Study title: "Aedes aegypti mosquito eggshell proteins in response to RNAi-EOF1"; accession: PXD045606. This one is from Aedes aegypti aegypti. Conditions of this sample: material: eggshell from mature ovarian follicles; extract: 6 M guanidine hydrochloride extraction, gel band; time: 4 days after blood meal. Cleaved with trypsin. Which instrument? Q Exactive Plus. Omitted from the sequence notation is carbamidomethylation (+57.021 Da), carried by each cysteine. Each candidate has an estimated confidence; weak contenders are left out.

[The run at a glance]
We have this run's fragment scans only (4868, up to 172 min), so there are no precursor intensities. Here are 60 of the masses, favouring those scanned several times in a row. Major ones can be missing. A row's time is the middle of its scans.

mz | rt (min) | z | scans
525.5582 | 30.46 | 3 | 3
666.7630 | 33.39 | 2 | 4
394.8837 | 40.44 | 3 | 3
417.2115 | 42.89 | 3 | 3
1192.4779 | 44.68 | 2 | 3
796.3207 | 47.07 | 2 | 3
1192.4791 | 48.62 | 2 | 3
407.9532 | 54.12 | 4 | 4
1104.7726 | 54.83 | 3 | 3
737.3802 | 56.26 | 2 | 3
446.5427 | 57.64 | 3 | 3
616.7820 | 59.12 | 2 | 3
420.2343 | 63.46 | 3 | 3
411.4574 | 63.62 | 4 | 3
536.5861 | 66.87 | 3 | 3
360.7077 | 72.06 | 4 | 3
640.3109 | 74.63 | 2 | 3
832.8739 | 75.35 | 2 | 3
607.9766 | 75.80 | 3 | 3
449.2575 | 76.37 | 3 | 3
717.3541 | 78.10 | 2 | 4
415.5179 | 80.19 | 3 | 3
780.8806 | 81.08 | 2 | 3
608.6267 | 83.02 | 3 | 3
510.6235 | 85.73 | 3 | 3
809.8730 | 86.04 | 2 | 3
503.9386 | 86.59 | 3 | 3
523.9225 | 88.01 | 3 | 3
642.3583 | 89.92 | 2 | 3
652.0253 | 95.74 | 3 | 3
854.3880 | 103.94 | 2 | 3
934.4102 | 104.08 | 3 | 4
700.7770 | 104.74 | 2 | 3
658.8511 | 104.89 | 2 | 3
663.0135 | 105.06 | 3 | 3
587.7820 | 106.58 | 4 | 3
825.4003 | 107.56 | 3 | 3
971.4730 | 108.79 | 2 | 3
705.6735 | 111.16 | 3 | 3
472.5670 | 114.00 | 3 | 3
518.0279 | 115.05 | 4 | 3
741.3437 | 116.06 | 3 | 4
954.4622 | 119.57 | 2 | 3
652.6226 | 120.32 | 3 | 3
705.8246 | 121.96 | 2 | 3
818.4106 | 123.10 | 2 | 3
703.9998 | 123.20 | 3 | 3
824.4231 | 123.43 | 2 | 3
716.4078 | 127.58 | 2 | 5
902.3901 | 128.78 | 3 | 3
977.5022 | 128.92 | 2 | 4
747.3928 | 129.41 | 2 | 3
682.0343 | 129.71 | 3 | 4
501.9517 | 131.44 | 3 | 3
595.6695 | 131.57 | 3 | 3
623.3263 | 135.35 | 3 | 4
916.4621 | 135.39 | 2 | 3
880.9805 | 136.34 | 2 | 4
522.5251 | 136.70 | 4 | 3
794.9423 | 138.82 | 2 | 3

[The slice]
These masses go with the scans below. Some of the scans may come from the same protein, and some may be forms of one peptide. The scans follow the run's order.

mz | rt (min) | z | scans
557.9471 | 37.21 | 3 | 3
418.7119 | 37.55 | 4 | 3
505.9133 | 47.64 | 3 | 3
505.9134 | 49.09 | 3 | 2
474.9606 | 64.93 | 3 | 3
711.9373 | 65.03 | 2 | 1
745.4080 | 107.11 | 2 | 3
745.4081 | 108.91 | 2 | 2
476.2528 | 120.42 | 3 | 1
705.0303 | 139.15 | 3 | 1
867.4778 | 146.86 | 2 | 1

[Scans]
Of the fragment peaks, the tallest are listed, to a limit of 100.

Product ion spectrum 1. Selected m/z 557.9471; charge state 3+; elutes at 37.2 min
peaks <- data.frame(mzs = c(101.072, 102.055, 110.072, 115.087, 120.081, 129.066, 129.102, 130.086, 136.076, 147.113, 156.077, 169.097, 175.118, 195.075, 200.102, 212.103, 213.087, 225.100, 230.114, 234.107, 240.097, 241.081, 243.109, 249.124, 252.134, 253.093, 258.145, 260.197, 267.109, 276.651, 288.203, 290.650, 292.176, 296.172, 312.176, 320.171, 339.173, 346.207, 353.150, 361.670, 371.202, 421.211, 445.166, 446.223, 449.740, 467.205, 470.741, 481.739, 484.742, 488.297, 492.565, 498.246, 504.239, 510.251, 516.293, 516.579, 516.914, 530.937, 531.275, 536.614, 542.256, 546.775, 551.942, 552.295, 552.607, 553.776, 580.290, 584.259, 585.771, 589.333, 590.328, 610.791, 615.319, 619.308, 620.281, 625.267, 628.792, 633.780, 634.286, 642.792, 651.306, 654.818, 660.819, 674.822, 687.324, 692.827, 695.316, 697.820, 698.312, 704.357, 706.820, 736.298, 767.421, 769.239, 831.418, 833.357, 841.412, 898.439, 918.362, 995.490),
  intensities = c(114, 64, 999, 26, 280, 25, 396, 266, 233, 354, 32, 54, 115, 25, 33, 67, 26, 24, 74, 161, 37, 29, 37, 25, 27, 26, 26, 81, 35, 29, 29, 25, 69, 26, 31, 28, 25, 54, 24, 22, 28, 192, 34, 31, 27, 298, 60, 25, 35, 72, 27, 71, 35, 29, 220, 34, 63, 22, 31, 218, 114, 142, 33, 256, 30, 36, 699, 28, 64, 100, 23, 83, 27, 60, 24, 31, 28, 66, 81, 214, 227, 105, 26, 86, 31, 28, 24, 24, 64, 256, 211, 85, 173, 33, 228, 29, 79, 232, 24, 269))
Explained peaks: y1 = 147.11 | y2 = 260.20 | y5 = 589.33 | y6 = 704.36 | y7 = 841.41 | y7^2 = 421.21 | y8 = 898.44 | y9 = 995.49 | y9^2 = 498.25 | y10^2 = 546.78 | b2 = 320.17 | b3 = 467.21 | b3^2 = 234.11 | b4 = 580.29 | b4^2 = 290.65 | b5^2 = 339.17 | b7 = 831.42 | b8^2 = 484.74 | b9^2 = 542.26 | b10^2 = 585.77 | b11^2 = 642.79 | b12^2 = 706.82 | y1-H2O = 129.10 | y1-NH3 = 130.09 | y6-NH3 = 687.32 | b3-H2O^2 = 225.10 | b4-CH4SO = 516.29 | b7-CH4SO = 767.42 | b12-H2O^2 = 697.82 | b12-NH3^2 = 698.31 | a2 = 292.18 | a4 = 552.30 | p-CH4SO^3 = 536.61 | p-H2O^3 = 551.94 | int. NQ = 243.11 | int. PPG = 252.13 | int. HD = 253.09 | int. DSNQ = 445.17 | imm. Q = 101.07 | imm. H = 110.07 | imm. Y = 136.08
Peptide call: RYM(ox)LPPGHDSNQIK (prob. 99%)
From: AAEL013338-PA (AaeL_AAEL013338, A0A1S4FYR5)

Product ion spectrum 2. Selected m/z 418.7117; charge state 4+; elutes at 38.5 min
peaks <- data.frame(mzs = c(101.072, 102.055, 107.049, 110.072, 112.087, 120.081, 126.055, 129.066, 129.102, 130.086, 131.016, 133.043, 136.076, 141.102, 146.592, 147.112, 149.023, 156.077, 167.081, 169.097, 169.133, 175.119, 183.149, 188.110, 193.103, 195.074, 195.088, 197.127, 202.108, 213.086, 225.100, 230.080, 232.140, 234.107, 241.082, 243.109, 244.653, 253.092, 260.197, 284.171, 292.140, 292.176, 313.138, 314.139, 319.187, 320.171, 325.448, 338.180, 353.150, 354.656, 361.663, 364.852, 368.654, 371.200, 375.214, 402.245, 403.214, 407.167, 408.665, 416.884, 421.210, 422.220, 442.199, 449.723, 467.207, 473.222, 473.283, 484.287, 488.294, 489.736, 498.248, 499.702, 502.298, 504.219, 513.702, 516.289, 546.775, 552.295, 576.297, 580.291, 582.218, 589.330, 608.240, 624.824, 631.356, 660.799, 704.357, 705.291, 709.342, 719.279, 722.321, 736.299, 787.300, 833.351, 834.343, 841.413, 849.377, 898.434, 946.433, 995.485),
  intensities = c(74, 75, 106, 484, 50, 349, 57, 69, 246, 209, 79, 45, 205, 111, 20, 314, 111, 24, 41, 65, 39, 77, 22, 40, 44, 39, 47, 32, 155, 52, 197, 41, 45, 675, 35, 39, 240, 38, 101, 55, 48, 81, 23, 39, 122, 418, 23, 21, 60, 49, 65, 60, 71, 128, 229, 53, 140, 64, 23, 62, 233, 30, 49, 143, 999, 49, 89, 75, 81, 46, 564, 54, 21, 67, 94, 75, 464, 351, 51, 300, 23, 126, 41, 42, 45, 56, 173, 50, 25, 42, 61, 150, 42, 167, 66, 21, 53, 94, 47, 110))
Same neutral mass as scan 1, in a different charge state. Shared peaks include scan 1's y5, y6, y7, y7^2, y8, y9, y9^2 and y10^2.
Explained peaks: y1 = 147.11 | y2 = 260.20 | y4 = 502.30 | y5 = 589.33 | y6 = 704.36 | y7 = 841.41 | y7^2 = 421.21 | y8 = 898.43 | y8^2 = 449.72 | y9 = 995.49 | y9^2 = 498.25 | y10^2 = 546.78 | y10^3 = 364.85 | b2 = 320.17 | b3 = 467.21 | b3^2 = 234.11 | b4 = 580.29 | y1-H2O = 129.10 | y1-NH3 = 130.09 | y4-H2O = 484.29 | y9-NH3^2 = 489.74 | b3-H2O^2 = 225.10 | b4-CH4SO = 516.29 | a2 = 292.18 | a4 = 552.30 | int. GH = 195.09 | int. NQ = 243.11 | int. HD = 253.09 | int. PGH = 292.14 | int. PGHD = 407.17 | int. PPGHD = 504.22 | int. PGHDSN = 608.24 | imm. Q = 101.07 | imm. H = 110.07 | imm. R-NH3 = 112.09 | imm. Y = 136.08
Peptide call: RYM(ox)LPPGHDSNQIK (prob. 99%)
From: AAEL013338-PA (AaeL_AAEL013338, A0A1S4FYR5)

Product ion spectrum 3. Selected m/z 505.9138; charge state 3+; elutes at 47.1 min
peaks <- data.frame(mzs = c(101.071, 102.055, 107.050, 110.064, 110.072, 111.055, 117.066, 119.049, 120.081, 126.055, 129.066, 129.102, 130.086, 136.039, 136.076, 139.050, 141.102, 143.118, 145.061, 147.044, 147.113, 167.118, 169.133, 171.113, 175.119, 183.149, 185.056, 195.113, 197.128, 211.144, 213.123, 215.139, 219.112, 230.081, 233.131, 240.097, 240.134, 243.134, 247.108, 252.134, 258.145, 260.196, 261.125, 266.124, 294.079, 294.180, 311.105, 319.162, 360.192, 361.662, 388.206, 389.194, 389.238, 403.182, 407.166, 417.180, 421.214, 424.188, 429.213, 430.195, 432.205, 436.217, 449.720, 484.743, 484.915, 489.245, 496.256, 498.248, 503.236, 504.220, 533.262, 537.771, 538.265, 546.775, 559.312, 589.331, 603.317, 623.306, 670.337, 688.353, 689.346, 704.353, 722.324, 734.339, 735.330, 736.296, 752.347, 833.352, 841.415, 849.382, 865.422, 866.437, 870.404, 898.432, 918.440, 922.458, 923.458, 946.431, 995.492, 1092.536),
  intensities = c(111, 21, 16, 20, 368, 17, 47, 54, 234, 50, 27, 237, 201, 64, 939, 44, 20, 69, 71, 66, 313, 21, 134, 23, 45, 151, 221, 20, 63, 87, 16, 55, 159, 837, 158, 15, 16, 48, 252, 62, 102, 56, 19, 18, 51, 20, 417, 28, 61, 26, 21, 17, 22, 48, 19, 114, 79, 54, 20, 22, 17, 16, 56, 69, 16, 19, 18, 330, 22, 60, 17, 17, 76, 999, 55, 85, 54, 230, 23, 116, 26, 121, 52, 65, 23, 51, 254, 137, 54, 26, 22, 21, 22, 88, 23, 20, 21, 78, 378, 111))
Compared with scan 2, the neutral mass is about 156.10 Da lighter. Shared peaks include that scan's y6, y7, y7^2, y8, y8^2, y9, y9^2 and y10^2. Shifted by that mass: that scan's b3 to 311.11 (b2 here), b4 to 424.19 (b3 here).
Explained peaks: y1 = 147.11 | y2 = 260.20 | y5 = 589.33 | y6 = 704.35 | y7 = 841.42 | y7^2 = 421.21 | y8 = 898.43 | y8^2 = 449.72 | y9 = 995.49 | y9^2 = 498.25 | y10 = 1092.54 | y10^2 = 546.78 | y11^2 = 603.32 | b2 = 311.11 | b3 = 424.19 | y1-H2O = 129.10 | y1-NH3 = 130.09 | y9-H2O^2 = 489.25 | y10-H2O^2 = 537.77 | y10-NH3^2 = 538.27 | b2-CH4SO = 247.11 | b3-CH4SO = 360.19 | b4-H2O = 503.24 | int. PP-CO = 167.12 | int. LP-CO = 183.15 | int. PP = 195.11 | int. LP = 211.14 | int. M(ox)L-CO = 233.13 | int. PPG = 252.13 | int. M(ox)L = 261.13 | int. PPGH = 389.19 | int. PGHD = 407.17 | int. PPGHD = 504.22 | imm. Q = 101.07 | imm. H = 110.07 | imm. Y = 136.08
Peptide call: YM(ox)LPPGHDSNQIK (prob. 99%)
From: AAEL013338-PA (AaeL_AAEL013338, A0A1S4FYR5)

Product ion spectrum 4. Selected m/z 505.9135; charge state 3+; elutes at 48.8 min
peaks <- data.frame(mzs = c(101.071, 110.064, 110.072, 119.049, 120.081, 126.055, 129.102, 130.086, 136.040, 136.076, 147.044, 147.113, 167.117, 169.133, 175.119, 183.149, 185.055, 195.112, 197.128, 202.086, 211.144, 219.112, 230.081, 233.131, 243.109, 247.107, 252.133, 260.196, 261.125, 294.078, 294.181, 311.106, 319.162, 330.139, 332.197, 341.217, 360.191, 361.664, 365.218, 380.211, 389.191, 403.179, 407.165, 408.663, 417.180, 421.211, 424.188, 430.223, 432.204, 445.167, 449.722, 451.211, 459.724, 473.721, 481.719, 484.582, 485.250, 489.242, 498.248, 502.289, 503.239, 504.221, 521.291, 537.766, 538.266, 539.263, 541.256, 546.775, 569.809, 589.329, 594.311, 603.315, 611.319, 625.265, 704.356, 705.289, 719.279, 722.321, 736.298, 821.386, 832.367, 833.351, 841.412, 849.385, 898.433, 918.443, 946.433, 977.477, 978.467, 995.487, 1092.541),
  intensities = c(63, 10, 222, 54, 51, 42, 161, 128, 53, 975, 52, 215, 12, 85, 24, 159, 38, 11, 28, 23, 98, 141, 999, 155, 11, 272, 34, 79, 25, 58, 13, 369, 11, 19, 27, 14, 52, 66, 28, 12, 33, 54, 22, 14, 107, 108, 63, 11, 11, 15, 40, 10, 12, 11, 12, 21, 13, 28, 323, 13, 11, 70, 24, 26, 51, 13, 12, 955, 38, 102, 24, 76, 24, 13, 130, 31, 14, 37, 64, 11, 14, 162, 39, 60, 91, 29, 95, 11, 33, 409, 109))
Same precursor as scan 3, but 2 min later. Shared peaks include scan 3's y7^2, y8, y8^2, y9, y9^2, y10, y10^2 and y11^2.
Explained peaks: y1 = 147.11 | y2 = 260.20 | y5 = 589.33 | y6 = 704.36 | y7 = 841.41 | y7^2 = 421.21 | y8 = 898.43 | y8^2 = 449.72 | y9 = 995.49 | y9^2 = 498.25 | y10 = 1092.54 | y10^2 = 546.78 | y11^2 = 603.32 | b2 = 311.11 | b3 = 424.19 | y1-H2O = 129.10 | y1-NH3 = 130.09 | y9-H2O = 977.48 | y9-NH3 = 978.47 | y9-H2O^2 = 489.24 | y10-H2O^2 = 537.77 | y10-NH3^2 = 538.27 | y11-H2O^2 = 594.31 | b2-CH4SO = 247.11 | b3-CH4SO = 360.19 | b6-CH4SO = 611.32 | p-CH4SO^3 = 484.58 | int. PP-CO = 167.12 | int. LP-CO = 183.15 | int. PP = 195.11 | int. LP = 211.14 | int. M(ox)L-CO = 233.13 | int. NQ = 243.11 | int. PPG = 252.13 | int. M(ox)L = 261.13 | int. SNQ = 330.14 | int. LPPG = 365.22 | int. PPGH = 389.19 | int. PGHD = 407.17 | int. DSNQ = 445.17 | int. PPGHD = 504.22 | imm. Q = 101.07 | imm. H = 110.07 | imm. Y = 136.08
Peptide call: YM(ox)LPPGHDSNQIK (prob. 99%)
From: AAEL013338-PA (AaeL_AAEL013338, A0A1S4FYR5)

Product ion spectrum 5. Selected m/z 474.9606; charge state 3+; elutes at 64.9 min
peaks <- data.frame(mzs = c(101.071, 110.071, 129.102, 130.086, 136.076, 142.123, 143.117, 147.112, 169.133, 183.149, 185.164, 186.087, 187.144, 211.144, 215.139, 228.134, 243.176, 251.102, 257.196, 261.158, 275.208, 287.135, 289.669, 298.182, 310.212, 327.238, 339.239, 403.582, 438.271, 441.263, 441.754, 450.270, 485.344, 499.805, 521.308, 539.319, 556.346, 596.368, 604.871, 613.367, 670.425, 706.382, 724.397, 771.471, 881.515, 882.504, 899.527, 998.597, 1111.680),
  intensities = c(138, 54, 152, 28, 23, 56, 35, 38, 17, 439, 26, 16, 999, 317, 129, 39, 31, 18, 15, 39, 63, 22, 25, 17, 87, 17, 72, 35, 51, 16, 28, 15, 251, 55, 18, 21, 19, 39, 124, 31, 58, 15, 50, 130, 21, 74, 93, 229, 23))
Explained peaks: y1 = 147.11 | y2 = 275.21 | y4 = 485.34 | y4^2 = 243.18 | y6 = 670.43 | y7 = 771.47 | y8 = 899.53 | y8^2 = 450.27 | y9 = 998.60 | y9^2 = 499.81 | y10 = 1111.68 | y10^2 = 556.35 | y11^2 = 604.87 | y11^3 = 403.58 | b2 = 215.14 | y1-H2O = 129.10 | y1-NH3 = 130.09 | y2-H2O = 257.20 | y8-H2O = 881.52 | y8-NH3 = 882.50 | y8-H2O^2 = 441.26 | y8-NH3^2 = 441.75 | a2 = 187.14 | int. IP-CO = 183.15 | int. GQ = 186.09 | int. IP = 211.14 | int. VQ = 228.13 | int. QTG = 287.14 | int. PIV = 310.21 | int. PLK = 339.24 | int. PIVQ = 438.27 | int. PIVQT = 539.32 | imm. Q = 101.07
Peptide call: TIPIVQTGQPLKK (prob. 99%)
From: AAEL013338-PA (AaeL_AAEL013338, A0A1S4FYR5)

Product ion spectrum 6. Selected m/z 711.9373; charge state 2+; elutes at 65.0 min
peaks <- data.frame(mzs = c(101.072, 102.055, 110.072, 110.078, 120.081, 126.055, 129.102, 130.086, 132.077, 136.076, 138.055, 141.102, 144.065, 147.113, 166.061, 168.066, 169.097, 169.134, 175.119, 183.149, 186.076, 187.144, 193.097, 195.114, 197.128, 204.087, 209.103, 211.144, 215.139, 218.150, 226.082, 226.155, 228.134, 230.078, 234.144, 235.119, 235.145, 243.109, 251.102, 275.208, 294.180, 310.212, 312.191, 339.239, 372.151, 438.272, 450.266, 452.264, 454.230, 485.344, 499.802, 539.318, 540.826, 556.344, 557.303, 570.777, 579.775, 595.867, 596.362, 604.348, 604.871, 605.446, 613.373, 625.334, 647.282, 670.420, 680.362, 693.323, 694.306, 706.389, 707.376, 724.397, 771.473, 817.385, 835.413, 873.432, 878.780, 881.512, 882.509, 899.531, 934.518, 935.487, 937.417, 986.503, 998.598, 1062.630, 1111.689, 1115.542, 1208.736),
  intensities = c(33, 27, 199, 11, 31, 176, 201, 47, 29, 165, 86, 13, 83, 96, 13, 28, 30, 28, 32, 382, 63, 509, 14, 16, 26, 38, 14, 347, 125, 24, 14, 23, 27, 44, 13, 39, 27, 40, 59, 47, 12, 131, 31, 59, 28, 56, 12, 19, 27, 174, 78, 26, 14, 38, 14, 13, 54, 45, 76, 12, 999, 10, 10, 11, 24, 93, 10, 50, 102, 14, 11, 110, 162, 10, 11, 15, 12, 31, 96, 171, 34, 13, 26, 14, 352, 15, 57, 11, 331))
The same neutral mass as scan 5, at another charge and at about the same time. The peaks in common include that scan's y7, y8, y8^2, y9, y9^2, y10, y10^2 and y11^2.
Explained peaks: y1 = 147.11 | y2 = 275.21 | y4 = 485.34 | y6 = 670.42 | y7 = 771.47 | y8 = 899.53 | y8^2 = 450.27 | y9 = 998.60 | y9^2 = 499.80 | y10 = 1111.69 | y10^2 = 556.34 | y11 = 1208.74 | y11^2 = 604.87 | b2 = 215.14 | b3 = 312.19 | y1-H2O = 129.10 | y1-NH3 = 130.09 | y8-H2O = 881.51 | y8-NH3 = 882.51 | y11-H2O^2 = 595.87 | y11-NH3^2 = 596.36 | b2-H2O = 197.13 | b3-H2O = 294.18 | a2 = 187.14 | int. IP-CO = 183.15 | int. IP = 211.14 | int. VQ = 228.13 | int. PIV = 310.21 | int. PLK = 339.24 | int. PIVQ = 438.27 | int. PIVQT = 539.32 | imm. Q = 101.07
Peptide call: TIPIVQTGQPLKK (prob. 99%)
From: AAEL013338-PA (AaeL_AAEL013338, A0A1S4FYR5)

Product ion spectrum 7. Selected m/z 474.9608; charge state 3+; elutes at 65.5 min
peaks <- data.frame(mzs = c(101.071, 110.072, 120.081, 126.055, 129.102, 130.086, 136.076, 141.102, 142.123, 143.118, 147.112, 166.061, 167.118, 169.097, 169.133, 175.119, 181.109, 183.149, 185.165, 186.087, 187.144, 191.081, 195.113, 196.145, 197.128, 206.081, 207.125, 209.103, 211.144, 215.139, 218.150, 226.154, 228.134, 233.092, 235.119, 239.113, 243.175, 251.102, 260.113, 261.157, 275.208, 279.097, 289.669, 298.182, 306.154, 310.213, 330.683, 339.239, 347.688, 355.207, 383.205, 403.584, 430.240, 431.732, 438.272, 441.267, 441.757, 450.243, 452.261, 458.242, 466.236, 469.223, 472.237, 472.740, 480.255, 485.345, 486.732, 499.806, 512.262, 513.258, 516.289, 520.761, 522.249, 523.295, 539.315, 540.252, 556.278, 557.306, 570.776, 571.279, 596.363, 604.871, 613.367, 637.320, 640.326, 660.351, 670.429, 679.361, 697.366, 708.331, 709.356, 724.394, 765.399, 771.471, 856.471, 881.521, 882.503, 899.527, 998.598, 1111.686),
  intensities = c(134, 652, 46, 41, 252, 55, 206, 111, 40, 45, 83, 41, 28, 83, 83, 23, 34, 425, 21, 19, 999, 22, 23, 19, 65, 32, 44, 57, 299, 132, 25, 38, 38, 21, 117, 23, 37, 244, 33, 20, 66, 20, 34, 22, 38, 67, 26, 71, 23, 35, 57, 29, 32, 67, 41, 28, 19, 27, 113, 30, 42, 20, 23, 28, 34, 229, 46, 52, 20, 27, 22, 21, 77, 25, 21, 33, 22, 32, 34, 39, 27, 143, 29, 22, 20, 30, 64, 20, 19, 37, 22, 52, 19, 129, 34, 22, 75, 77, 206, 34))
Same neutral mass as scan 6, at another charge and at about the same time. Recurring here: scan 6's y4, y6, y7, y8, y9, y9^2, y10 and y11^2.
Explained peaks: y1 = 147.11 | y2 = 275.21 | y4 = 485.35 | y4^2 = 243.18 | y6 = 670.43 | y7 = 771.47 | y8 = 899.53 | y9 = 998.60 | y9^2 = 499.81 | y10 = 1111.69 | y11^2 = 604.87 | y11^3 = 403.58 | b2 = 215.14 | y1-H2O = 129.10 | y1-NH3 = 130.09 | y8-H2O = 881.52 | y8-NH3 = 882.50 | y8-H2O^2 = 441.27 | y8-NH3^2 = 441.76 | y11-NH3^2 = 596.36 | b2-H2O = 197.13 | a2 = 187.14 | int. PIV = 310.21 | int. PLK = 339.24 | int. PIVQ = 438.27 | int. PIVQT = 539.32 | imm. Q = 101.07
Peptide call: TIPIVQTGQPLKK (prob. 99%)
From: AAEL013338-PA (AaeL_AAEL013338, A0A1S4FYR5)

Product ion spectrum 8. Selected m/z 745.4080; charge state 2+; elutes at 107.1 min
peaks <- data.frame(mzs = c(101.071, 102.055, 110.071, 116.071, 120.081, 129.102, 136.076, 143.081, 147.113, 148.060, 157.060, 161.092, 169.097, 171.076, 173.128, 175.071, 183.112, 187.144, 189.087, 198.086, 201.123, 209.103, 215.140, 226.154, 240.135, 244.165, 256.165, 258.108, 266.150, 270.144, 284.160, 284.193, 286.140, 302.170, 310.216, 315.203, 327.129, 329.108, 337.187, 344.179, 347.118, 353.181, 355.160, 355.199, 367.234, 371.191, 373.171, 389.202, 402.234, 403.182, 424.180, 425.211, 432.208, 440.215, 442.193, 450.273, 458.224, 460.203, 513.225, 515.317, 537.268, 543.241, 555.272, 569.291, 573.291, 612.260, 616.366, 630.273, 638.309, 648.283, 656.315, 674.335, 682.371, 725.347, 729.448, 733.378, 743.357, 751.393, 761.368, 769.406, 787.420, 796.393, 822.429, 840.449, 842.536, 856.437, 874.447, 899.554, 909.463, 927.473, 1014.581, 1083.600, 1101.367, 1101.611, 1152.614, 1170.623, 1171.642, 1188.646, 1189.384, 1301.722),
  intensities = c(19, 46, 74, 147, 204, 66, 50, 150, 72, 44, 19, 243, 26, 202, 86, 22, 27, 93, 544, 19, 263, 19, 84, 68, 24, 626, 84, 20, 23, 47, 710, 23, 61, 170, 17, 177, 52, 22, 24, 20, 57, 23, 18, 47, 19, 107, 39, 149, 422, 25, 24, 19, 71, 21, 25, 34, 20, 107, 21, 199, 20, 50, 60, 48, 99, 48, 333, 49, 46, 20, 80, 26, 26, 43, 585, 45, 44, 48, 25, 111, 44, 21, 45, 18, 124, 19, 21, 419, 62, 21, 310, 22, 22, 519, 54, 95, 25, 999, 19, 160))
Explained peaks: y1 = 147.11 | y2 = 244.17 | y3 = 315.20 | y4 = 402.23 | y5 = 515.32 | y6 = 616.37 | y7 = 729.45 | y8 = 842.54 | y9 = 899.55 | y10 = 1014.58 | y11 = 1101.61 | y12 = 1188.65 | y13 = 1301.72 | b2 = 189.09 | b3 = 302.17 | b4 = 389.20 | b7 = 648.28 | b8 = 761.37 | b9 = 874.45 | y1-H2O = 129.10 | y2-H2O = 226.15 | y11-H2O = 1083.60 | b2-H2O = 171.08 | b3-H2O = 284.16 | b4-H2O = 371.19 | b5-H2O = 458.22 | b7-H2O = 630.27 | b8-H2O = 743.36 | b9-H2O = 856.44 | a2 = 161.09 | int. SS-H2O = 157.06 | int. AP = 169.10 | int. IS-CO = 173.13 | int. SS = 175.07 | int. IS-H2O = 183.11 | int. TI-CO = 187.14 | int. IS = 201.12 | int. TI = 215.14 | int. DGI = 286.14 | int. SSDG = 347.12 | int. SDGI = 373.17 | int. ISSD = 403.18
Peptide call: STISSDGILTISAPK (prob. 99%)
From: AAEL013338-PA (AaeL_AAEL013338, A0A1S4FYR5)

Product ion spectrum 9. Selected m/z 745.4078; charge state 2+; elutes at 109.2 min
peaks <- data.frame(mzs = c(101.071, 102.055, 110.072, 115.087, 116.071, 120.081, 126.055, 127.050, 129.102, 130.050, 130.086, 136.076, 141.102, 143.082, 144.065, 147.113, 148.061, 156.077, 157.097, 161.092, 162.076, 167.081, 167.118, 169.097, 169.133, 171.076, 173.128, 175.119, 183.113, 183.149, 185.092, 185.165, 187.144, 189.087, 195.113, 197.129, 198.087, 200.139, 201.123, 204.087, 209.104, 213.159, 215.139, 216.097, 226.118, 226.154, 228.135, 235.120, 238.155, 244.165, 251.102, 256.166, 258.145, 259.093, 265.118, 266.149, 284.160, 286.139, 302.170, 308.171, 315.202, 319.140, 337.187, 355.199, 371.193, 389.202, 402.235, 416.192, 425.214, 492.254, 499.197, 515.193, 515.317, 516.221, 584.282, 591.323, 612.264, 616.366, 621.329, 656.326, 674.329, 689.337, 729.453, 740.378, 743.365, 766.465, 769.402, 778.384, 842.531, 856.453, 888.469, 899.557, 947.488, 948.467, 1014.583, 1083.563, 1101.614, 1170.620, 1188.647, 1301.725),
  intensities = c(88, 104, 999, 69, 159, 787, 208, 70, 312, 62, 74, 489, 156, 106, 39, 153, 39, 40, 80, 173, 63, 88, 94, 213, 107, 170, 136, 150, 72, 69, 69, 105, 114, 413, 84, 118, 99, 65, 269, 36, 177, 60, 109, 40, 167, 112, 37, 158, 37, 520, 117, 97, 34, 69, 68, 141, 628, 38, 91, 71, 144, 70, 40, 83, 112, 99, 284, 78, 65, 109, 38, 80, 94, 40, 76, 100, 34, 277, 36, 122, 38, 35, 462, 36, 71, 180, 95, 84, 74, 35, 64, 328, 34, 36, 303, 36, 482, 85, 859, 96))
Same precursor as scan 8, but 2 min later. Recurring here: scan 8's y6, y7, y8, y9, y10, y11, y12 and y13.
Explained peaks: y1 = 147.11 | y2 = 244.17 | y3 = 315.20 | y4 = 402.24 | y5 = 515.32 | y6 = 616.37 | y7 = 729.45 | y8 = 842.53 | y9 = 899.56 | y10 = 1014.58 | y11 = 1101.61 | y12 = 1188.65 | y13 = 1301.73 | b2 = 189.09 | b3 = 302.17 | b4 = 389.20 | y1-H2O = 129.10 | y1-NH3 = 130.09 | y2-H2O = 226.15 | b2-H2O = 171.08 | b3-H2O = 284.16 | b4-H2O = 371.19 | a2 = 161.09 | int. AP-CO = 141.10 | int. AP = 169.10 | int. IS-CO = 173.13 | int. IS-H2O = 183.11 | int. TI-CO = 187.14 | int. TI-H2O = 197.13 | int. IS = 201.12 | int. TI = 215.14 | int. DGI = 286.14
Peptide call: STISSDGILTISAPK (prob. 99%)
From: AAEL013338-PA (AaeL_AAEL013338, A0A1S4FYR5)

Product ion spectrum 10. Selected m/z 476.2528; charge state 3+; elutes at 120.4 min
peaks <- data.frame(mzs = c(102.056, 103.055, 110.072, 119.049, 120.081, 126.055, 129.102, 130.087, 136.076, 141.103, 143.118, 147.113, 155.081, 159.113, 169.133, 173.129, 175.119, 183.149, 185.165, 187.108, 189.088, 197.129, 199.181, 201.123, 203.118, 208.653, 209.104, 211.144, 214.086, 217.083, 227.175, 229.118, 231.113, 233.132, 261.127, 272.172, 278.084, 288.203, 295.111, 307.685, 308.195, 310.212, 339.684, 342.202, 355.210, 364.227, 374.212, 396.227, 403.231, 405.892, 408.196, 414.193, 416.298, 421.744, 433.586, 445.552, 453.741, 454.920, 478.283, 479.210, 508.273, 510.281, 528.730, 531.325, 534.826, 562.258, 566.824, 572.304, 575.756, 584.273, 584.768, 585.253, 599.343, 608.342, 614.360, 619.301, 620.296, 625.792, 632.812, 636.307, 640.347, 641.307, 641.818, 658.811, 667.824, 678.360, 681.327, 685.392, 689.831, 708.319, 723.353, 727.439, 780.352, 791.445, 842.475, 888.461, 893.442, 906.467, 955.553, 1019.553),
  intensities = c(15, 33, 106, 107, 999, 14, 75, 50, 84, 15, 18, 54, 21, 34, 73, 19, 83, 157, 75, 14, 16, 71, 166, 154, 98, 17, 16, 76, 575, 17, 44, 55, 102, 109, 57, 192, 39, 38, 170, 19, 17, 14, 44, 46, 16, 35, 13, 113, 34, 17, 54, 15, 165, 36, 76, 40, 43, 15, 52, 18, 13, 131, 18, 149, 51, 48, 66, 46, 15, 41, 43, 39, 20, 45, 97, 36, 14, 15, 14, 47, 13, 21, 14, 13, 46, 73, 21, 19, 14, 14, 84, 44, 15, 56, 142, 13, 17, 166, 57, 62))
Explained peaks: y1 = 147.11 | y3 = 416.30 | y3^2 = 208.65 | y4 = 531.33 | y5 = 678.36 | y5^2 = 339.68 | y6 = 791.45 | y6^2 = 396.23 | y7 = 906.47 | y7^2 = 453.74 | y8 = 1019.55 | y8^2 = 510.28 | y9^2 = 566.82 | y10^2 = 640.35 | b2 = 295.11 | b3 = 408.20 | b5 = 636.31 | y1-H2O = 129.10 | y1-NH3 = 130.09 | y5-CH4SO = 614.36 | y5-CH4SO^2 = 307.69 | y6-CH4SO^2 = 364.23 | y7-CH4SO = 842.48 | y7-H2O = 888.46 | y7-CH4SO^2 = 421.74 | y8-CH4SO = 955.55 | y8-CH4SO^2 = 478.28 | y9-CH4SO^2 = 534.83 | y10-CH4SO^2 = 608.34 | b2-CH4SO = 231.11 | b5-CH4SO = 572.30 | b6-CH4SO = 685.39 | p-CH4SO^3 = 454.92 | int. ILD = 342.20 | int. M(ox)IL = 374.21 | imm. F = 120.08
Peptide call: FM(ox)ILDLM(ox)DLRK (prob. 99%)
From: AAEL013249-PA (AAEL801176, A0A1S4FYU6)

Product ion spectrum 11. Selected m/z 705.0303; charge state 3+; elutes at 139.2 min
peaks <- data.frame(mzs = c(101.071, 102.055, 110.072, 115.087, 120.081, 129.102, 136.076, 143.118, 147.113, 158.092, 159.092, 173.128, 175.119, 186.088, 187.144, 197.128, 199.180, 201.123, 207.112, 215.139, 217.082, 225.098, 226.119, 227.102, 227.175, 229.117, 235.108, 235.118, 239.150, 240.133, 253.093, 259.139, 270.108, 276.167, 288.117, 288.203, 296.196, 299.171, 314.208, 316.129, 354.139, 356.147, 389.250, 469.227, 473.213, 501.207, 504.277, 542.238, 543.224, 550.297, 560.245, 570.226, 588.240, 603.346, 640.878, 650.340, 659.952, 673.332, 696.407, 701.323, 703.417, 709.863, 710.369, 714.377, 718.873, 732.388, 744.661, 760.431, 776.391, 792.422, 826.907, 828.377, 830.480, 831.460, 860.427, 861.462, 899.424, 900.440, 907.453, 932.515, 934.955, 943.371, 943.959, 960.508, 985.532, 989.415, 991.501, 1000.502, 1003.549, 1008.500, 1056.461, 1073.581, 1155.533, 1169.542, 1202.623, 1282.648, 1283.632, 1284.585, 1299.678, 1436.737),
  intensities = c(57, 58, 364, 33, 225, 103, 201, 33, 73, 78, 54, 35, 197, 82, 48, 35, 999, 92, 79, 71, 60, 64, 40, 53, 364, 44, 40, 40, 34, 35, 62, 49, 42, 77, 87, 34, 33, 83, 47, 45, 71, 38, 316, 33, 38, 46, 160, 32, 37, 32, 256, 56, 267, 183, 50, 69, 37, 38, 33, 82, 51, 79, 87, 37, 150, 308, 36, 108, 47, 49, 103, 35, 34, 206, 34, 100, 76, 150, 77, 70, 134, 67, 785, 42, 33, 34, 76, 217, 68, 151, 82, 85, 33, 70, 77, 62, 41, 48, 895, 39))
Explained peaks: y1 = 175.12 | y2 = 276.17 | y3 = 389.25 | y4 = 504.28 | y5 = 603.35 | y6 = 732.39 | y7 = 831.46 | y9 = 1073.58 | y10 = 1202.62 | y11 = 1299.68 | y11^2 = 650.34 | y12 = 1436.74 | y12^2 = 718.87 | y13^2 = 776.39 | y14^2 = 826.91 | y15^2 = 900.44 | y16^2 = 943.96 | y17^2 = 1000.50 | b2 = 227.18 | b3 = 314.21 | b10 = 1169.54 | y1-NH3 = 158.09 | y2-NH3 = 259.14 | y6-H2O = 714.38 | y12-H2O^2 = 709.86 | y16-H2O^2 = 934.96 | y17-H2O^2 = 991.50 | b3-H2O = 296.20 | a2 = 199.18 | int. LS-CO = 173.13 | int. LT-CO = 187.14 | int. LT-H2O = 197.13 | int. LS = 201.12 | int. SF-CO = 207.11 | int. LT = 215.14 | int. TD = 217.08 | int. DH-CO = 225.10 | int. PE = 227.10 | int. VE = 229.12 | int. SF = 235.11 | int. HP = 235.12 | int. DH = 253.09 | int. TDH = 354.14 | int. PEE = 356.15 | int. PEEL = 469.23 | int. FTDH = 501.21 | imm. E = 102.06 | imm. H = 110.07 | imm. F = 120.08 | y12-H2O^2 iso1 = 710.37
Peptide call: ILSFTDHPEELVEVDLTR (prob. 99%)
From: Uncharacterized protein (5578018, A0A6I8T7Y1)

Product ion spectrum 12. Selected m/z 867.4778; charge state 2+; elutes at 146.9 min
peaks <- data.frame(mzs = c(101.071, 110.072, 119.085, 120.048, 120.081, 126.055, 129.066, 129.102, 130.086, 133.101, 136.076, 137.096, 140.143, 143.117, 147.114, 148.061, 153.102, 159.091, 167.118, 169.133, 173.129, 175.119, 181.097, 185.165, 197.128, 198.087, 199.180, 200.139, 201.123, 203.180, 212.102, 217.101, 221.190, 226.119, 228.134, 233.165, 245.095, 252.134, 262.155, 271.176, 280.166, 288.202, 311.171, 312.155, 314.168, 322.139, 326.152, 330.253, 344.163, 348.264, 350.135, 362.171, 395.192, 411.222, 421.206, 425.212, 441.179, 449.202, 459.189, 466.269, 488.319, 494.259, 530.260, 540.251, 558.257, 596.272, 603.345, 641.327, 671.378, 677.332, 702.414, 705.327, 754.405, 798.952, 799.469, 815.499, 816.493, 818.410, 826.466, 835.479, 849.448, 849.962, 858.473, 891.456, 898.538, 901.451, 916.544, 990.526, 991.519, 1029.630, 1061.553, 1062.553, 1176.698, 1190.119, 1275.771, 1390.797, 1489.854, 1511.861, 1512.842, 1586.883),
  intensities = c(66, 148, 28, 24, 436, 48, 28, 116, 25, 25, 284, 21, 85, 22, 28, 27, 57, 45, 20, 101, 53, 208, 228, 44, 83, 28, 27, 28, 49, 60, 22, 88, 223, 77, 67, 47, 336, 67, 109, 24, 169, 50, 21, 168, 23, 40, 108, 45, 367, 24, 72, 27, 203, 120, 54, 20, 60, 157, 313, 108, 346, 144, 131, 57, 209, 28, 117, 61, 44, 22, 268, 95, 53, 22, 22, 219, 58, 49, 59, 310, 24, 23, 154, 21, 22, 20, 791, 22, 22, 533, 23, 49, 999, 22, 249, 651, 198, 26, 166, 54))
Explained peaks: y1 = 175.12 | y2 = 288.20 | y4 = 488.32 | y5 = 603.35 | y6 = 702.41 | y7 = 815.50 | y8 = 916.54 | y9 = 1029.63 | y10 = 1176.70 | y11 = 1275.77 | y12 = 1390.80 | y13 = 1489.85 | b2 = 245.10 | b3 = 344.16 | b4 = 459.19 | b5 = 558.26 | b6 = 705.33 | b7 = 818.41 | y2-NH3 = 271.18 | y8-H2O = 898.54 | b2-CH4SO = 181.10 | b3-CH4SO = 280.17 | b3-H2O = 326.15 | b4-CH4SO = 395.19 | b4-H2O = 441.18 | b5-CH4SO = 494.26 | b5-H2O = 540.25 | b6-CH4SO = 641.33 | b8-H2O = 901.45 | a1 = 120.05 | a2 = 217.10 | a5 = 530.26 | a6 = 677.33 | p-CH4SO^2 = 835.48 | p-H2O^2 = 858.47 | int. PV-CO = 169.13 | int. SL-CO = 173.13 | int. PV = 197.13 | int. SL = 201.12 | int. PVD = 312.16 | int. VDV = 314.17 | int. DVF = 362.17 | int. PVDV = 411.22 | int. PVDVFI = 671.38 | imm. F = 120.08
Peptide call: M(ox)PVDVFITIVDSLIR (prob. 99%)
From: Uncharacterized protein (5578018, A0A6I8T7Y1)

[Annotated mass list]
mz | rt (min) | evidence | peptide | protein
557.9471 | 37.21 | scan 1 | RYM(ox)LPPGHDSNQIK | AAEL013338-PA (A0A1S4FYR5)
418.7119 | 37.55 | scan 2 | RYM(ox)LPPGHDSNQIK | AAEL013338-PA (A0A1S4FYR5)
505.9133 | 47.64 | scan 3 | YM(ox)LPPGHDSNQIK | AAEL013338-PA (A0A1S4FYR5)
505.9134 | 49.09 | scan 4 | YM(ox)LPPGHDSNQIK | AAEL013338-PA (A0A1S4FYR5)
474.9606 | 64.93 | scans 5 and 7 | TIPIVQTGQPLKK | AAEL013338-PA (A0A1S4FYR5)
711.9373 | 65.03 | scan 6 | TIPIVQTGQPLKK | AAEL013338-PA (A0A1S4FYR5)
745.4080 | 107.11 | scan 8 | STISSDGILTISAPK | AAEL013338-PA (A0A1S4FYR5)
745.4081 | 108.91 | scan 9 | STISSDGILTISAPK | AAEL013338-PA (A0A1S4FYR5)
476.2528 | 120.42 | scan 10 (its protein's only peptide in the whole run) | FM(ox)ILDLM(ox)DLRK | AAEL013249-PA (A0A1S4FYU6) (rests on one peptide)
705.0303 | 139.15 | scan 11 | ILSFTDHPEELVEVDLTR | Uncharacterized protein (A0A6I8T7Y1)
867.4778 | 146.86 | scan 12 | M(ox)PVDVFITIVDSLIR | Uncharacterized protein (A0A6I8T7Y1)

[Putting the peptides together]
- Scans 1, 2, 3, 4, 5, 6, 7, 8 and 9: 4 peptides of AAEL013338-PA (AaeL_AAEL013338, A0A1S4FYR5). These scans cover residues 134-162 and 173-185 of its 194 residues.
- Scans 11 and 12: 2 peptides of Uncharacterized protein (5578018, A0A6I8T7Y1). These scans cover residues 437-454 and 489-503 of its 574 residues.